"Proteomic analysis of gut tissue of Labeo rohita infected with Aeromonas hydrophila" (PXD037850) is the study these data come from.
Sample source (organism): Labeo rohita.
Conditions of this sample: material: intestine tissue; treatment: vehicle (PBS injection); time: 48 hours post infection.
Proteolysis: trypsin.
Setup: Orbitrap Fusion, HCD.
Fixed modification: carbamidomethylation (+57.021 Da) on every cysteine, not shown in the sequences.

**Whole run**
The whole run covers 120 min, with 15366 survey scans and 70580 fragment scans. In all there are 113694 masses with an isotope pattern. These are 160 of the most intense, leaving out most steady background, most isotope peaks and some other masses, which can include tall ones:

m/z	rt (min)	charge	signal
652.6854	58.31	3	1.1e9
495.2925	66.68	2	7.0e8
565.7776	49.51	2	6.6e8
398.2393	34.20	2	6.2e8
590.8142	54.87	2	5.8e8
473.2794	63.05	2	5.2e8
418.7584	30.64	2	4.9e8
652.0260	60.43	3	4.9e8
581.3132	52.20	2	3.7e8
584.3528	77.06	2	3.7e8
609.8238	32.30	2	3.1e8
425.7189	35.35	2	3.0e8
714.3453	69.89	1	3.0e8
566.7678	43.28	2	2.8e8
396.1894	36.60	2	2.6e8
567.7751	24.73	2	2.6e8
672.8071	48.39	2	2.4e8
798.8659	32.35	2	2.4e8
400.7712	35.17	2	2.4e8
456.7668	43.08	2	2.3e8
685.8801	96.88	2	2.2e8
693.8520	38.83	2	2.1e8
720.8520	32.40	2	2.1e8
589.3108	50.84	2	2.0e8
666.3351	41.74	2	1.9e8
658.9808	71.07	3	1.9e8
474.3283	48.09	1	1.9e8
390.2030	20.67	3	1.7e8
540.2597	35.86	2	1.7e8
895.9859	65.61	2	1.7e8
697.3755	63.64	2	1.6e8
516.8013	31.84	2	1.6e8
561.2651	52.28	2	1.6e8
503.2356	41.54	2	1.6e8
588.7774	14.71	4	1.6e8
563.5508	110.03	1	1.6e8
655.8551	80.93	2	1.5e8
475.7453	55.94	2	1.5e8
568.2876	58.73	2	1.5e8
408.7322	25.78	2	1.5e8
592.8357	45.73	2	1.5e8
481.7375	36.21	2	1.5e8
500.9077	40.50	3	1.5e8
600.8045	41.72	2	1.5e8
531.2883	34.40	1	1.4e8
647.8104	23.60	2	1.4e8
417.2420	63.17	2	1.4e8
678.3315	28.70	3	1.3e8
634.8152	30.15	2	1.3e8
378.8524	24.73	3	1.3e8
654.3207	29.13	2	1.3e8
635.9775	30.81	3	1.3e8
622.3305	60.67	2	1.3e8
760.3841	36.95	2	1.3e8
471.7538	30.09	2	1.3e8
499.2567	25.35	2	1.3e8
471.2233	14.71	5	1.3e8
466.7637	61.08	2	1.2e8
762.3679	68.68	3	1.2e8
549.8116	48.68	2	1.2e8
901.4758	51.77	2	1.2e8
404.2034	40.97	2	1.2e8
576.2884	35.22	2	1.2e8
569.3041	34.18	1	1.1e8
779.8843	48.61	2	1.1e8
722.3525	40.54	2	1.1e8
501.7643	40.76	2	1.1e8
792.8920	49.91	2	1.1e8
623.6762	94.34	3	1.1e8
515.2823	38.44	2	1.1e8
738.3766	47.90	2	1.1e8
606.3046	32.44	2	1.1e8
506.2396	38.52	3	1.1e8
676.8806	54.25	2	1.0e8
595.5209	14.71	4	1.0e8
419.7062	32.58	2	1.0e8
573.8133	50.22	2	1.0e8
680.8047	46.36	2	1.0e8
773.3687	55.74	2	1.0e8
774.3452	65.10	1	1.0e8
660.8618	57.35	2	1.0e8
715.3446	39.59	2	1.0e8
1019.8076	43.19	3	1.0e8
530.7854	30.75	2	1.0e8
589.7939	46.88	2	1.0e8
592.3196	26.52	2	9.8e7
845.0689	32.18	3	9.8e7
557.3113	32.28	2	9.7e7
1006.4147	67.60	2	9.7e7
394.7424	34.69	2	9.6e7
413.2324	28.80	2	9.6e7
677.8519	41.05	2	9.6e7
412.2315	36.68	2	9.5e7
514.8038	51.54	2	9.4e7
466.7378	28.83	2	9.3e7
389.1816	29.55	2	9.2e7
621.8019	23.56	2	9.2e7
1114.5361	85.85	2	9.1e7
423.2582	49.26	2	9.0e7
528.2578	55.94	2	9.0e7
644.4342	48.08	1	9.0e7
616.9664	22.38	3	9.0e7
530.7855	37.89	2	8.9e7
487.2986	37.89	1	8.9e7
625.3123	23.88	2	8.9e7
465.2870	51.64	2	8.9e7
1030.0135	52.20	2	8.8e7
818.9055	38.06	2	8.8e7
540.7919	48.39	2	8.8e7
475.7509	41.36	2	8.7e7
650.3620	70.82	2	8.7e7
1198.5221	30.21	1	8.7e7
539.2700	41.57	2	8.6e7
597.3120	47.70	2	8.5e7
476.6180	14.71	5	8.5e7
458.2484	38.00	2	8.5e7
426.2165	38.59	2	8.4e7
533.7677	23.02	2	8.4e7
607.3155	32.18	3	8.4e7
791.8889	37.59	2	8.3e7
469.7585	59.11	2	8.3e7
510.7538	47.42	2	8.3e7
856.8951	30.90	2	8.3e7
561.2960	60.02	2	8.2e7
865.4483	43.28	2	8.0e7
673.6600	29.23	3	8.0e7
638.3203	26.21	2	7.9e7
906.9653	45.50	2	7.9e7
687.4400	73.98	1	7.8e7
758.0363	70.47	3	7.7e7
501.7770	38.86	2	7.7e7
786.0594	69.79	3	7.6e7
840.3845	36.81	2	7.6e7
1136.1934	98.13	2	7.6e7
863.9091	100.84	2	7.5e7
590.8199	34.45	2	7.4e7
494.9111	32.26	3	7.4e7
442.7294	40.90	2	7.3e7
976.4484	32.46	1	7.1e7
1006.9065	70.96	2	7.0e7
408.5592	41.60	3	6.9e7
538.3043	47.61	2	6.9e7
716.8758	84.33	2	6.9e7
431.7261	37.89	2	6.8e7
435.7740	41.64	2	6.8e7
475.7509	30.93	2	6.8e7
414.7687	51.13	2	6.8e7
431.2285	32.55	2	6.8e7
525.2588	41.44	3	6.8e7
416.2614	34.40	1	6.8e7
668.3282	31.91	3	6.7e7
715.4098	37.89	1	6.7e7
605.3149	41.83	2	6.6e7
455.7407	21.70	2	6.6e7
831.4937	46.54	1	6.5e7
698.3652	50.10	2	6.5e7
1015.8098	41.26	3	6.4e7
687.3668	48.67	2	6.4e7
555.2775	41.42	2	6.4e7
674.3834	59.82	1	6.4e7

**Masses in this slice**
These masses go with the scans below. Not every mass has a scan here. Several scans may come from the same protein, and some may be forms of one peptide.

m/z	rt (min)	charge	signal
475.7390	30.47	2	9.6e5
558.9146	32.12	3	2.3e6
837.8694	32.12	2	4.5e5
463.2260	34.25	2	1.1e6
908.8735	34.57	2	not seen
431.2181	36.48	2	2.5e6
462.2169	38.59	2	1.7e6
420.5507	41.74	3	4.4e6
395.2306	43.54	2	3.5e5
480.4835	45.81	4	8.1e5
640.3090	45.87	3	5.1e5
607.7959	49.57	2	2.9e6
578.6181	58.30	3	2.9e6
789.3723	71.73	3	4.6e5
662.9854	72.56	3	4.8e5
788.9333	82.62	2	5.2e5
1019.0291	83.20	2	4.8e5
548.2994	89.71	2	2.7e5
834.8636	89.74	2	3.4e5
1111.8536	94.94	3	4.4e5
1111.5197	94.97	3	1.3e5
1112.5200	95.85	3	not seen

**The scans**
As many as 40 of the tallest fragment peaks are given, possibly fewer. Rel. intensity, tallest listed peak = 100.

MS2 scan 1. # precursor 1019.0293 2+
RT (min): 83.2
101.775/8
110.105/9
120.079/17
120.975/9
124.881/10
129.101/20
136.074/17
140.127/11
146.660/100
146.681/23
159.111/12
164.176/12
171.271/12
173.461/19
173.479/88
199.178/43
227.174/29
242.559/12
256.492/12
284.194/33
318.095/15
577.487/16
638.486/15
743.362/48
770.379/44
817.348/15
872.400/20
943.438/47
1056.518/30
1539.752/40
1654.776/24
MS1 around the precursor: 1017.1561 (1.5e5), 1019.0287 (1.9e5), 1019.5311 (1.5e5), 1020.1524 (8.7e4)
Proposed sequence: IIGVDPEGSILAEPDELNR
Probability: 0.90
From: Cystathionine beta-synthase (ROHU_013718, A0A498LC17)
Fragment annotation: 743.362 y6, 943.438 y8, 770.379 y14 2+, 199.178 a2, 1539.752 y14, 284.194 b3, 1056.518 y9, 227.174 b2, 1654.776 y15, 872.400 y7

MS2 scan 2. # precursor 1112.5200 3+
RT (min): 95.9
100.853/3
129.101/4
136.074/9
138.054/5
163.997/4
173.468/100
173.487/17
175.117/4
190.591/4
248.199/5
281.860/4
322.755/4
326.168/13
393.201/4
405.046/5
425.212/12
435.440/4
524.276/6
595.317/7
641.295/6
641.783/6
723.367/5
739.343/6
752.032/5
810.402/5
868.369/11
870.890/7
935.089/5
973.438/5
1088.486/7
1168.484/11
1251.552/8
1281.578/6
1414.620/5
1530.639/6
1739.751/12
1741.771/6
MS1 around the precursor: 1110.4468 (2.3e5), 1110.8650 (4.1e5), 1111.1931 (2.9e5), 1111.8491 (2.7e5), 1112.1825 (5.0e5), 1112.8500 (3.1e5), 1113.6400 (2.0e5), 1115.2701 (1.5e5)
Proposed sequence: CPSPPSIEN(deam)GQLVDVPLDYYDYSQAVSYR at M+2
Probability: 0.85
From: Membrane cofactor-like isoform X1 (ROHU_020367, A0A498N5G2)
Fragment annotation: 326.168 PLD internal, 425.212 y3, 1739.751 y14, 1168.484 b11, 868.369 b8, 136.074 imm(Y), 1251.552 y10, 1088.486 y9, 595.317 y5, 524.276 y4, 739.343 b7, 1281.578 b12, 1414.620 y11, 810.402 y7, 723.367 y6, 175.117 y1

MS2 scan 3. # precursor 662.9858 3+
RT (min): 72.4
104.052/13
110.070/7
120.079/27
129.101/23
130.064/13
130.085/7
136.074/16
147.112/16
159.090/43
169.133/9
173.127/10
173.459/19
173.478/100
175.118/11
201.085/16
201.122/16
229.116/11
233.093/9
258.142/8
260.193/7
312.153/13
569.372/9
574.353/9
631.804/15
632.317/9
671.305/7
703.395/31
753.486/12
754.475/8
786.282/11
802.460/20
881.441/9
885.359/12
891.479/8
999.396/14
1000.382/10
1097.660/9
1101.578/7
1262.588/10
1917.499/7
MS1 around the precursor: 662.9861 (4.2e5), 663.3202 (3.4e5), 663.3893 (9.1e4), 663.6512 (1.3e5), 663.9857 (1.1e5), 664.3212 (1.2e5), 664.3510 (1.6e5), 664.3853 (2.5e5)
Proposed sequence: MEQEHMVNWVEQSVIK
Probability: 0.99
From: ATP synthase subunit b (H4Q32_007308, A0ABQ8MGA3)
Fragment annotation: 159.090 imm(W), 703.395 y6, 129.101 y1-H2O, 802.460 y7, 147.112 y1, 999.396 b8, 104.052 imm(M), 885.359 b7, 786.282 b6, 233.093 a2, 574.353 y5, 130.085 y1-NH3, 110.070 imm(H), 260.193 y2

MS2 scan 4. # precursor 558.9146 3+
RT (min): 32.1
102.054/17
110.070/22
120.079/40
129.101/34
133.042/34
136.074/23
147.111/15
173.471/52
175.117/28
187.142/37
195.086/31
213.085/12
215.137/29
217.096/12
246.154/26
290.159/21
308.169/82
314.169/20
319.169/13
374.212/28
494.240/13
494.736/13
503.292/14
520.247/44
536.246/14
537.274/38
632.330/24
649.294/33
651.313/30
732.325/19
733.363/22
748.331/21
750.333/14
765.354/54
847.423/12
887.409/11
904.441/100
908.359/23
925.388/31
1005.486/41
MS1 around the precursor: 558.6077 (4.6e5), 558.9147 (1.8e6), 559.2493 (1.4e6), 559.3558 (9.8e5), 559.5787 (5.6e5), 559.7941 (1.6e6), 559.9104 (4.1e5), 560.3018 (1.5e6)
Proposed sequence: HGIPDETCNNYQAR
Probability: 0.99
From: Cathepsin Z-like protein (ROHU_021706, A0A498N921)
Fragment annotation: 308.169 b3, 765.354 y6, 520.247 b5, 537.274 y4, 133.042 imm(C(cam)), 649.294 b6, 195.086 b2, 925.388 y7, 651.313 y5, 175.117 y1, 374.212 y3, 246.154 y2, 136.074 imm(Y), 908.359 y7-NH3, 110.070 imm(H), 290.159 b3-H2O, 748.331 y6-NH3, 732.325 b7-H2O, 102.054 imm(E), 750.333 b7, 213.085 PD internal

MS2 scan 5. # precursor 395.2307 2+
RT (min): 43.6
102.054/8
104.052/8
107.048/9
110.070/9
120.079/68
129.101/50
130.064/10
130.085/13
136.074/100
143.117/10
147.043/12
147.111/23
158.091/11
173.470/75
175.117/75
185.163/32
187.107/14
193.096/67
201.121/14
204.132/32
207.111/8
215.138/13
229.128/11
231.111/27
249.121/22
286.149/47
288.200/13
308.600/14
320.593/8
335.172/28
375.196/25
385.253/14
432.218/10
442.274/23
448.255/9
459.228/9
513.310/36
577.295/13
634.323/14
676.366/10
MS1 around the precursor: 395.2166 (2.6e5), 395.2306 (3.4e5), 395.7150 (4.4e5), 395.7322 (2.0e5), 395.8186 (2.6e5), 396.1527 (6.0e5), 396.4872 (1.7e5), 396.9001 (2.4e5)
Proposed sequence: IVEIMGK
Probability: 0.99
From: Glycerol-3-phosphate dehydrogenase, mitochondrial (ROHU_015544, A0A498NPC1)
Fragment annotation: 129.101 y1-H2O, 185.163 a2, 204.132 y2, 335.172 y3, 147.111 y1, 187.107 y2-NH3, 130.085 y1-NH3, 577.295 y5, 676.366 y6, 448.255 y4, 104.052 imm(M), 102.054 imm(E)

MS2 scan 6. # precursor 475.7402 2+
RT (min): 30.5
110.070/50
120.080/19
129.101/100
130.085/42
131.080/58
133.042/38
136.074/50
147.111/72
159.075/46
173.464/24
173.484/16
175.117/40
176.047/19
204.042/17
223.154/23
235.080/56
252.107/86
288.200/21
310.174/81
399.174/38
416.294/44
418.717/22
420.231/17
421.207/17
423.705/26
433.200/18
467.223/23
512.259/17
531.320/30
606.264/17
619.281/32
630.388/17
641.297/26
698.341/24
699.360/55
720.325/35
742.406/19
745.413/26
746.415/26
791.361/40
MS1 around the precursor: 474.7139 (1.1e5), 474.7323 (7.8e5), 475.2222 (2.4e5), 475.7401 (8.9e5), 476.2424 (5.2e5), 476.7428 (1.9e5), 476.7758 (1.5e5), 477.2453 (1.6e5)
Proposed sequence: NHFIEYK
Probability: 0.99
From: Membrane cofactor-like isoform X1 (ROHU_020367, A0A498N5G2)
Fragment annotation: 129.101 y1-H2O, 252.107 b2, 310.174 y2, 147.111 y1, 235.080 b2-NH3, 699.360 y5, 110.070 imm(H), 136.074 imm(Y), 130.085 y1-NH3, 399.174 b3, 641.297 b5, 467.223 precursor-NH3 2+, 418.717 y6 2+, 120.080 imm(F), 421.207 y3-H2O, 512.259 b4

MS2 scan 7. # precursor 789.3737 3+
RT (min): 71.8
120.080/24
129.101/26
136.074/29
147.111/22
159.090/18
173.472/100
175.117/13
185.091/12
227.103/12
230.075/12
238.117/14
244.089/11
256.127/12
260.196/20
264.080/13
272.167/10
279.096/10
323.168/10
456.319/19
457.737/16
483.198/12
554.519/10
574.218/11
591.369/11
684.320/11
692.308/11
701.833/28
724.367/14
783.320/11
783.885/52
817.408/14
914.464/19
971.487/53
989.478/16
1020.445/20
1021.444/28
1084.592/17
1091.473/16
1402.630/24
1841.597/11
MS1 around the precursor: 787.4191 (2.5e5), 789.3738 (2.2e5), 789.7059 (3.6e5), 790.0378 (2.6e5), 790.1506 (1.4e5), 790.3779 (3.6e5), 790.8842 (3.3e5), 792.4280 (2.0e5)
Proposed sequence: ENGWSPEPPQCIGPCNSPVLK
Probability: 0.90
From: Membrane cofactor-like isoform X1 (ROHU_020367, A0A498N5G2)
Fragment annotation: 971.487 y9, 783.885 y14 2+, 129.101 y1-H2O, 147.111 y1, 260.196 y2, 914.464 y8, 456.319 y4, 159.090 imm(W), 457.737 y8 2+, 817.408 y7, 483.198 PPQC internal, 244.089 b2, 574.218 b5, 323.168 PPQ internal

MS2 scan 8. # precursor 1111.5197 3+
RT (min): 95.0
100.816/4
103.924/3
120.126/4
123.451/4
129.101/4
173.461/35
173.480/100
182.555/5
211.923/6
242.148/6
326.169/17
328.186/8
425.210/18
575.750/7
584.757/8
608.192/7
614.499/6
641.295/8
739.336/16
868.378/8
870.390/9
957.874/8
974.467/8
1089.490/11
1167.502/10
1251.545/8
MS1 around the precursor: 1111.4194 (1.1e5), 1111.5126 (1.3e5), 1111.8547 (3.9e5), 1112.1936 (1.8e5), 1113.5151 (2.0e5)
Proposed sequence: CPSPPSIENGQLVDVPLDYYDYSQAVSYR
Probability: 0.60
From: Membrane cofactor-like isoform X1 (ROHU_020367, A0A498N5G2), if the peptide is right
Fragment annotation: 425.210 y3, 326.169 PLD internal, 739.336 b7, 1167.502 b11, 870.390 y14 2+, 868.378 b8, 1251.545 y10

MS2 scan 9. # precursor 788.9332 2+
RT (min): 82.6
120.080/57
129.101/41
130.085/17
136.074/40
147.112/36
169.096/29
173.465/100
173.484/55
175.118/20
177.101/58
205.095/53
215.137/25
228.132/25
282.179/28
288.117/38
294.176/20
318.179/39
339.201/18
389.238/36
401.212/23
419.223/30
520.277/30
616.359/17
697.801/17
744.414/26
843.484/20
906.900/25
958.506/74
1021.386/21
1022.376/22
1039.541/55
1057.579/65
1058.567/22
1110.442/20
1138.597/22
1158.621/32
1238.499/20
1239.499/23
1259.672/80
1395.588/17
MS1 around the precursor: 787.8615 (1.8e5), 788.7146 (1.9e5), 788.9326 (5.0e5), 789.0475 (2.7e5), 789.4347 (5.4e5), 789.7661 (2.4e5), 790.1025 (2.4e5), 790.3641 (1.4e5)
Proposed sequence: GFITTVDVQQVLEK
Probability: 0.99
From: Glycerol-3-phosphate dehydrogenase, mitochondrial (ROHU_015544, A0A498NPC1)
Fragment annotation: 1259.672 y11, 958.506 y8, 1057.579 y9, 177.101 a2, 120.080 imm(F), 205.095 b2, 129.101 y1-H2O, 318.179 b3, 147.112 y1, 389.238 y3, 1158.621 y10, 520.277 b5, 419.223 b4, 744.414 y6, 228.132 VQ internal, 215.137 IT internal, 401.212 b4-H2O, 843.484 y7, 130.085 y1-NH3, 616.359 y5

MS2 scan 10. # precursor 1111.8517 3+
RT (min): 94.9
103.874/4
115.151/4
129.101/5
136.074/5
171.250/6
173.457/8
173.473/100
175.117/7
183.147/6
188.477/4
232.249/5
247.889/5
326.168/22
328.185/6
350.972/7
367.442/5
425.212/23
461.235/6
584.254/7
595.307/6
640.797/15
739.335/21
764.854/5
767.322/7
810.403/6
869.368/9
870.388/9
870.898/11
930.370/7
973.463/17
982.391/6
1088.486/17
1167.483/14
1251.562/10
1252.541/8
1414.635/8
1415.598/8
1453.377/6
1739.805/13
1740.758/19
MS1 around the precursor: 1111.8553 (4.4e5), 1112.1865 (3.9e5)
Proposed sequence: CPSPPSIENGQLVDVPLDYYDYSQAVSYR at M+1
Probability: 0.90
From: Membrane cofactor-like isoform X1 (ROHU_020367, A0A498N5G2)
Fragment annotation: 425.212 y3, 326.168 PLD internal, 739.335 b7, 1088.486 y9, 973.463 y8, 1167.483 b11, 1739.805 y14, 1251.562 y10, 870.388 y14 2+, 1414.635 y11, 767.322 PLDYYD internal, 175.117 y1, 810.403 y7, 328.185 LVD internal, 595.307 y5, 136.074 imm(Y)

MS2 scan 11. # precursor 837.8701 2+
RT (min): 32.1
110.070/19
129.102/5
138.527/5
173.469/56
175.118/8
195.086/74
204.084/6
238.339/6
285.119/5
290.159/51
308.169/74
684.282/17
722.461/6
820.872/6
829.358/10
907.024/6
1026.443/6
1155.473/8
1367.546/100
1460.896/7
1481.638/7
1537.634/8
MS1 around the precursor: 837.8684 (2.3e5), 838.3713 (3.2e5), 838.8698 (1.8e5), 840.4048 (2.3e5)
The same neutral mass as scan 4, in a different charge state and at about the same time. The peaks in common include that scan's b2, b3 and y1.
Proposed sequence: HGIPDETCNNYQAR
Probability: 0.90
From: Cathepsin Z-like protein (ROHU_021706, A0A498N921)
Fragment annotation: 1367.546 y11, 195.086 b2, 308.169 b3, 290.159 b3-H2O, 110.070 imm(H), 684.282 y11 2+, 829.358 precursor-NH3 2+, 175.118 y1, 1537.634 y13, 1155.473 y9, 1026.443 y8

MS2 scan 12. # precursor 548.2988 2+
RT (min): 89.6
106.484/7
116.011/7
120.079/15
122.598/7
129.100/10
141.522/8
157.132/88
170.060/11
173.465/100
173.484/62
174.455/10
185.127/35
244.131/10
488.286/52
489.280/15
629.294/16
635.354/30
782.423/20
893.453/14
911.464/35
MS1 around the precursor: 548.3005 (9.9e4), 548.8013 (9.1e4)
Proposed sequence: ALEFFPMLK
Probability: 0.95
From: Glycerol-3-phosphate dehydrogenase, mitochondrial (ROHU_015544, A0A498NPC1)
Fragment annotation: 157.132 a2, 488.286 y4, 185.127 b2, 911.464 y7, 635.354 y5, 782.423 y6, 120.079 imm(F), 893.453 y7-H2O, 129.100 y1-H2O

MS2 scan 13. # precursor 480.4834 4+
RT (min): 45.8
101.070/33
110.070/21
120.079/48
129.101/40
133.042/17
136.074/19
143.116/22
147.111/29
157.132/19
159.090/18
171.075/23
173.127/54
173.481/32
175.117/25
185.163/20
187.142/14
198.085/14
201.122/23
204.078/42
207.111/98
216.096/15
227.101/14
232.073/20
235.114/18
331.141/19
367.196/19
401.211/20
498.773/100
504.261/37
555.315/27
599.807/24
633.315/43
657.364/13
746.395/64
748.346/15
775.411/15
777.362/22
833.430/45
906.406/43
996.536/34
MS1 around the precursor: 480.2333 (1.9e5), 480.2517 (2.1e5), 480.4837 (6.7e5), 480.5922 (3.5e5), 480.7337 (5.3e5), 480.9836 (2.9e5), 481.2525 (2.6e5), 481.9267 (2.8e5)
Proposed sequence: SFPHGSTVTVECIHGYK
Probability: 0.90
From: Membrane cofactor-like isoform X1 (ROHU_020367, A0A498N5G2)
Fragment annotation: 207.111 a2, 120.079 imm(F), 906.406 y7, 129.101 y1-H2O, 504.261 y4, 147.111 y1, 777.362 y6, 110.070 imm(H), 136.074 imm(Y), 367.196 y3, 235.114 b4 2+, 133.042 imm(C(cam))

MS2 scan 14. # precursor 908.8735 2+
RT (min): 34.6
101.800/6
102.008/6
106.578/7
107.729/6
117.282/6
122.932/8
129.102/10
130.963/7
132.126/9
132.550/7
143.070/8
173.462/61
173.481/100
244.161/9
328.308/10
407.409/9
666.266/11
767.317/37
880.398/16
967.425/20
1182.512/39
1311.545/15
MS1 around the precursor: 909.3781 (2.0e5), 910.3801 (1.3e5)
Proposed sequence: SDDSTESQSITCEETK
Probability: 0.90
From: Membrane cofactor-like isoform X1 (ROHU_020367, A0A498N5G2)
Fragment annotation: 1182.512 y10, 767.317 y6, 967.425 y8, 880.398 y7, 1311.545 y11, 666.266 y5, 129.102 y1-H2O

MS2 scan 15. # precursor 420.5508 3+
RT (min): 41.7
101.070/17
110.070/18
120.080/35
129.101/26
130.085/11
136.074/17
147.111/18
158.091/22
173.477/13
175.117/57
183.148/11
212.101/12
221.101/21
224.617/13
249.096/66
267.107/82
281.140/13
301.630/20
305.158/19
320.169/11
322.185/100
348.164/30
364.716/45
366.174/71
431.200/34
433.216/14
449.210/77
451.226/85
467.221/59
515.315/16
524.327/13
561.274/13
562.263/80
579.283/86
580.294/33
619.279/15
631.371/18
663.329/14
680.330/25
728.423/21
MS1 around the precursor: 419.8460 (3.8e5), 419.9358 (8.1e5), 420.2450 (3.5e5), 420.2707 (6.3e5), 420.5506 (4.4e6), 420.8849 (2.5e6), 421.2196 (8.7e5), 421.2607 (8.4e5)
Proposed sequence: EHVTLTQEFR
Probability: 0.99
From: Membrane cofactor-like isoform X1 (ROHU_020367, A0A498N5G2)
Fragment annotation: 322.185 y2, 579.283 y4, 451.226 y3, 267.107 b2, 562.263 y4-NH3, 449.210 b4-H2O, 366.174 b3, 249.096 b2-H2O, 467.221 b4, 175.117 y1, 120.080 imm(F), 348.164 b3-H2O, 680.330 y5, 158.091 y1-NH3, 305.158 y2-NH3, 110.070 imm(H), 101.070 imm(Q), 433.216 y3-H2O, 561.274 y4-H2O, 281.140 y4-H2O 2+

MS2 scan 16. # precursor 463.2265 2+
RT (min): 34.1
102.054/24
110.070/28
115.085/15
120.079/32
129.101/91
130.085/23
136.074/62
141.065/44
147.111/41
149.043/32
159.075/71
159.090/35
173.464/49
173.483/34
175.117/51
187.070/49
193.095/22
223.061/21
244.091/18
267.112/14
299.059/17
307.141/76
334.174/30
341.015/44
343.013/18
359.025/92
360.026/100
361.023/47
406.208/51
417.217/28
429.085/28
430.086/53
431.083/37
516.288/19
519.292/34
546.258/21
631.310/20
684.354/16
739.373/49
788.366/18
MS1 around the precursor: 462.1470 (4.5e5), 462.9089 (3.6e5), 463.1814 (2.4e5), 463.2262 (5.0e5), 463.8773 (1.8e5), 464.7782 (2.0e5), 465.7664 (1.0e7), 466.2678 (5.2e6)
Proposed sequence: GEGYIVCK
Probability: 0.99
From: Membrane cofactor-like isoform X1 (ROHU_020367, A0A498N5G2)
Fragment annotation: 129.101 y1-H2O, 307.141 y2, 159.075 a2, 136.074 imm(Y), 406.208 y3, 187.070 b2, 739.373 y6, 147.111 y1, 519.292 y4, 334.174 GYI internal, 102.054 imm(E), 130.085 y1-NH3, 244.091 b3

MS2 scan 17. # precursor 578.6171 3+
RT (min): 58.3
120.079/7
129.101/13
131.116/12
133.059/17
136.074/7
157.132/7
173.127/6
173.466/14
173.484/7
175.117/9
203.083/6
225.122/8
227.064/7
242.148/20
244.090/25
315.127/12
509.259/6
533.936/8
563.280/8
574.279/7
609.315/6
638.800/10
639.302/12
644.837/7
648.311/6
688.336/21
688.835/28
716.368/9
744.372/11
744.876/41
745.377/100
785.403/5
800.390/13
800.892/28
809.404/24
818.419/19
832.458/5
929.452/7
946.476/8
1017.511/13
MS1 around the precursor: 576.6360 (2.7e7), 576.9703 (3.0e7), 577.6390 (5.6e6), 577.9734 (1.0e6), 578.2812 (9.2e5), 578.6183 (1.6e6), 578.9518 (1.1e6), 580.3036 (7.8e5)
Proposed sequence: DQAMASLAQGIEDEKK
Probability: 0.99
From: ATP synthase subunit b (H4Q32_007308, A0ABQ8MGA3)
Fragment annotation: 800.892 y15-H2O 2+, 244.090 b2, 818.419 y7, 1017.511 y9, 129.101 y1-H2O, 315.127 b3, 744.372 y6-NH3, 946.476 y8, 227.064 b2-NH3, 929.452 y8-NH3, 644.837 y12 2+, 648.311 y5, 509.259 y9 2+, 609.315 y11 2+

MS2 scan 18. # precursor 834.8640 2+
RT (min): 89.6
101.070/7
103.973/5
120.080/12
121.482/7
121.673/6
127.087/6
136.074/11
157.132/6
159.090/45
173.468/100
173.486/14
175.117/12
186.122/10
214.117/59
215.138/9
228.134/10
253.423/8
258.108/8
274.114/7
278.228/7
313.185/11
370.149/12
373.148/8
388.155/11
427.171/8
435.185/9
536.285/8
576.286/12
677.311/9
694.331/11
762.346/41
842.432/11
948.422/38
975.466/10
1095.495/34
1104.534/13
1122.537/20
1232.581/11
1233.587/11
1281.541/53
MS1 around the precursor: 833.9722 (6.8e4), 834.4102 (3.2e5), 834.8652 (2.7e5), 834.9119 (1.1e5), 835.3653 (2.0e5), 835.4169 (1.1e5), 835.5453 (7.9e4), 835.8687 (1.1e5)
Proposed sequence: NSWGEFWGESGWAR
Probability: 0.90
From: Cathepsin Z-like protein (ROHU_021706, A0A498N921)
Fragment annotation: 1281.541 y11, 159.090 imm(W), 762.346 y7, 948.422 y8, 1095.495 y9, 175.117 y1, 576.286 y5, 370.149 b3-H2O, 120.080 imm(F), 388.155 b3, 373.148 WGE internal, 427.171 b4-H2O, 274.114 SW internal

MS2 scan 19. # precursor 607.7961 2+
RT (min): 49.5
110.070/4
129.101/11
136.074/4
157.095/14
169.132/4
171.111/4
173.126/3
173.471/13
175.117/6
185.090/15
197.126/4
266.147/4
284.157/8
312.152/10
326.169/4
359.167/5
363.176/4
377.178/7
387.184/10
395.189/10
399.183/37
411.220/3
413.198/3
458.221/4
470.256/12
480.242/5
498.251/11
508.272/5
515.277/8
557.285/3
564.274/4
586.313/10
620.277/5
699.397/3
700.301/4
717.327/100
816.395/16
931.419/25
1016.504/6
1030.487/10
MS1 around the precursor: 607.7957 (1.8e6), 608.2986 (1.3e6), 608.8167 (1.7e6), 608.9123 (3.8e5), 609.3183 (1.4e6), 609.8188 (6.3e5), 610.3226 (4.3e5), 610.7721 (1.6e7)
Proposed sequence: SPVDVPGAEGMR
Probability: 0.99
From: Troponin cardiac muscle isoforms-like protein (ROHU_022802, A0A498MYQ5)
Fragment annotation: 717.327 y7, 399.183 b4, 931.419 y9, 816.395 y8, 185.090 b2, 157.095 a2, 470.256 a5, 498.251 b5, 1030.487 y10, 312.152 PVD internal, 284.157 b3, 175.117 y1, 620.277 y6, 359.167 y7 2+, 508.272 PVDVP internal, 480.242 b5-H2O, 197.126 PV internal, 169.132 PV-CO internal, 266.147 b3-H2O, 363.176 y3, 564.274 y11 2+, 700.301 y7-NH3, 411.220 PVDV internal

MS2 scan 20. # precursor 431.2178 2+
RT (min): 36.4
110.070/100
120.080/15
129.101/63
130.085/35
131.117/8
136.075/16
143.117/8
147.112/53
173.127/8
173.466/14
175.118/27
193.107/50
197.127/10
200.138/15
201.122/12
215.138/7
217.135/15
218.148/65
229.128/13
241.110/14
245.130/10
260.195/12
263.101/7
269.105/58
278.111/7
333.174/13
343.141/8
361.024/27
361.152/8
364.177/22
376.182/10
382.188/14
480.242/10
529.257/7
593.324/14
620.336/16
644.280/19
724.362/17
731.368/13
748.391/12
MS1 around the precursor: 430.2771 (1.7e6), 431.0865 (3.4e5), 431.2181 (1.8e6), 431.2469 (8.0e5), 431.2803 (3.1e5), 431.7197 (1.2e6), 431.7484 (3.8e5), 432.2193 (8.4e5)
Proposed sequence: HMLFDAK
Probability: 0.99
From: ATP synthase subunit b (H4Q32_007308, A0ABQ8MGA3)
Fragment annotation: 110.070 imm(H), 218.148 y2, 129.101 y1-H2O, 269.105 b2, 147.112 y1, 130.085 y1-NH3, 364.177 b3-H2O, 644.280 b5, 724.362 y6, 217.135 ML-CO internal, 200.138 y2-H2O, 120.080 imm(F), 241.110 a2, 593.324 y5, 382.188 b3, 333.174 y3, 201.122 y2-NH3, 376.182 LFD internal, 480.242 y4, 245.130 ML internal, 529.257 b4, 263.101 FD internal

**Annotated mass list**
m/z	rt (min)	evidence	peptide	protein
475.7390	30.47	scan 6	NHFIEYK	Membrane cofactor-like isoform X1 (A0A498N5G2)
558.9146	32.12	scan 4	HGIPDETCNNYQAR	Cathepsin Z-like protein (A0A498N921)
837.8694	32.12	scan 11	HGIPDETCNNYQAR	Cathepsin Z-like protein (A0A498N921)
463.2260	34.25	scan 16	GEGYIVCK	Membrane cofactor-like isoform X1 (A0A498N5G2)
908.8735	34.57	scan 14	SDDSTESQSITCEETK	Membrane cofactor-like isoform X1 (A0A498N5G2)
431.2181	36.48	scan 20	HMLFDAK	ATP synthase subunit b (A0ABQ8MGA3)
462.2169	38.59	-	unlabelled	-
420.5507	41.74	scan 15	EHVTLTQEFR	Membrane cofactor-like isoform X1 (A0A498N5G2)
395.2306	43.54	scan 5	IVEIMGK	Glycerol-3-phosphate dehydrogenase, mitochondrial (A0A498NPC1)
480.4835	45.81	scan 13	SFPHGSTVTVECIHGYK	Membrane cofactor-like isoform X1 (A0A498N5G2)
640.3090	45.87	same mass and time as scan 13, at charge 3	SFPHGSTVTVECIHGYK	Membrane cofactor-like isoform X1 (A0A498N5G2)
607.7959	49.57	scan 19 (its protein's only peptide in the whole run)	SPVDVPGAEGMR	Troponin cardiac muscle isoforms-like protein (A0A498MYQ5) (rests on one peptide)
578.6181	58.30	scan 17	DQAMASLAQGIEDEKK	ATP synthase subunit b (A0ABQ8MGA3)
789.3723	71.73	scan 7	ENGWSPEPPQCIGPCNSPVLK	Membrane cofactor-like isoform X1 (A0A498N5G2)
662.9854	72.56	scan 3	MEQEHMVNWVEQSVIK	ATP synthase subunit b (A0ABQ8MGA3)
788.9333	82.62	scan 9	GFITTVDVQQVLEK	Glycerol-3-phosphate dehydrogenase, mitochondrial (A0A498NPC1)
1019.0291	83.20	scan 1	IIGVDPEGSILAEPDELNR	Cystathionine beta-synthase (A0A498LC17)
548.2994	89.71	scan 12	ALEFFPMLK	Glycerol-3-phosphate dehydrogenase, mitochondrial (A0A498NPC1)
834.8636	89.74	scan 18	NSWGEFWGESGWAR	Cathepsin Z-like protein (A0A498N921)
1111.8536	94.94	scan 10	CPSPPSIENGQLVDVPLDYYDYSQAVSYR at M+1	Membrane cofactor-like isoform X1 (A0A498N5G2)
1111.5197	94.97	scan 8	CPSPPSIENGQLVDVPLDYYDYSQAVSYR (uncertain)	Membrane cofactor-like isoform X1 (A0A498N5G2), if the peptide is right
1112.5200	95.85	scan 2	CPSPPSIEN(deam)GQLVDVPLDYYDYSQAVSYR at M+2	Membrane cofactor-like isoform X1 (A0A498N5G2)

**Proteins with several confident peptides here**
- Scans 2, 6, 7, 10, 13, 14, 15 and 16: 7 peptides of Membrane cofactor-like isoform X1 (ROHU_020367, A0A498N5G2). These scans cover residues 39-46, 113-141, 194-200, 217-247 and 251-283 of its 327 residues. Scan 8 may belong here too.
- Scans 3, 17 and 20: 3 peptides of ATP synthase subunit b (H4Q32_007308, A0ABQ8MGA3). These scans cover residues 182-197, 206-212 and 252-267 of its 298 residues.
- Scans 4, 11 and 18: 2 peptides of Cathepsin Z-like protein (ROHU_021706, A0A498N921). These scans cover residues 128-141 and 196-209 of its 239 residues.
- Scans 5, 9 and 12: 3 peptides of Glycerol-3-phosphate dehydrogenase, mitochondrial (ROHU_015544, A0A498NPC1). These scans cover residues 199-207, 517-523 and 585-598 of its 671 residues.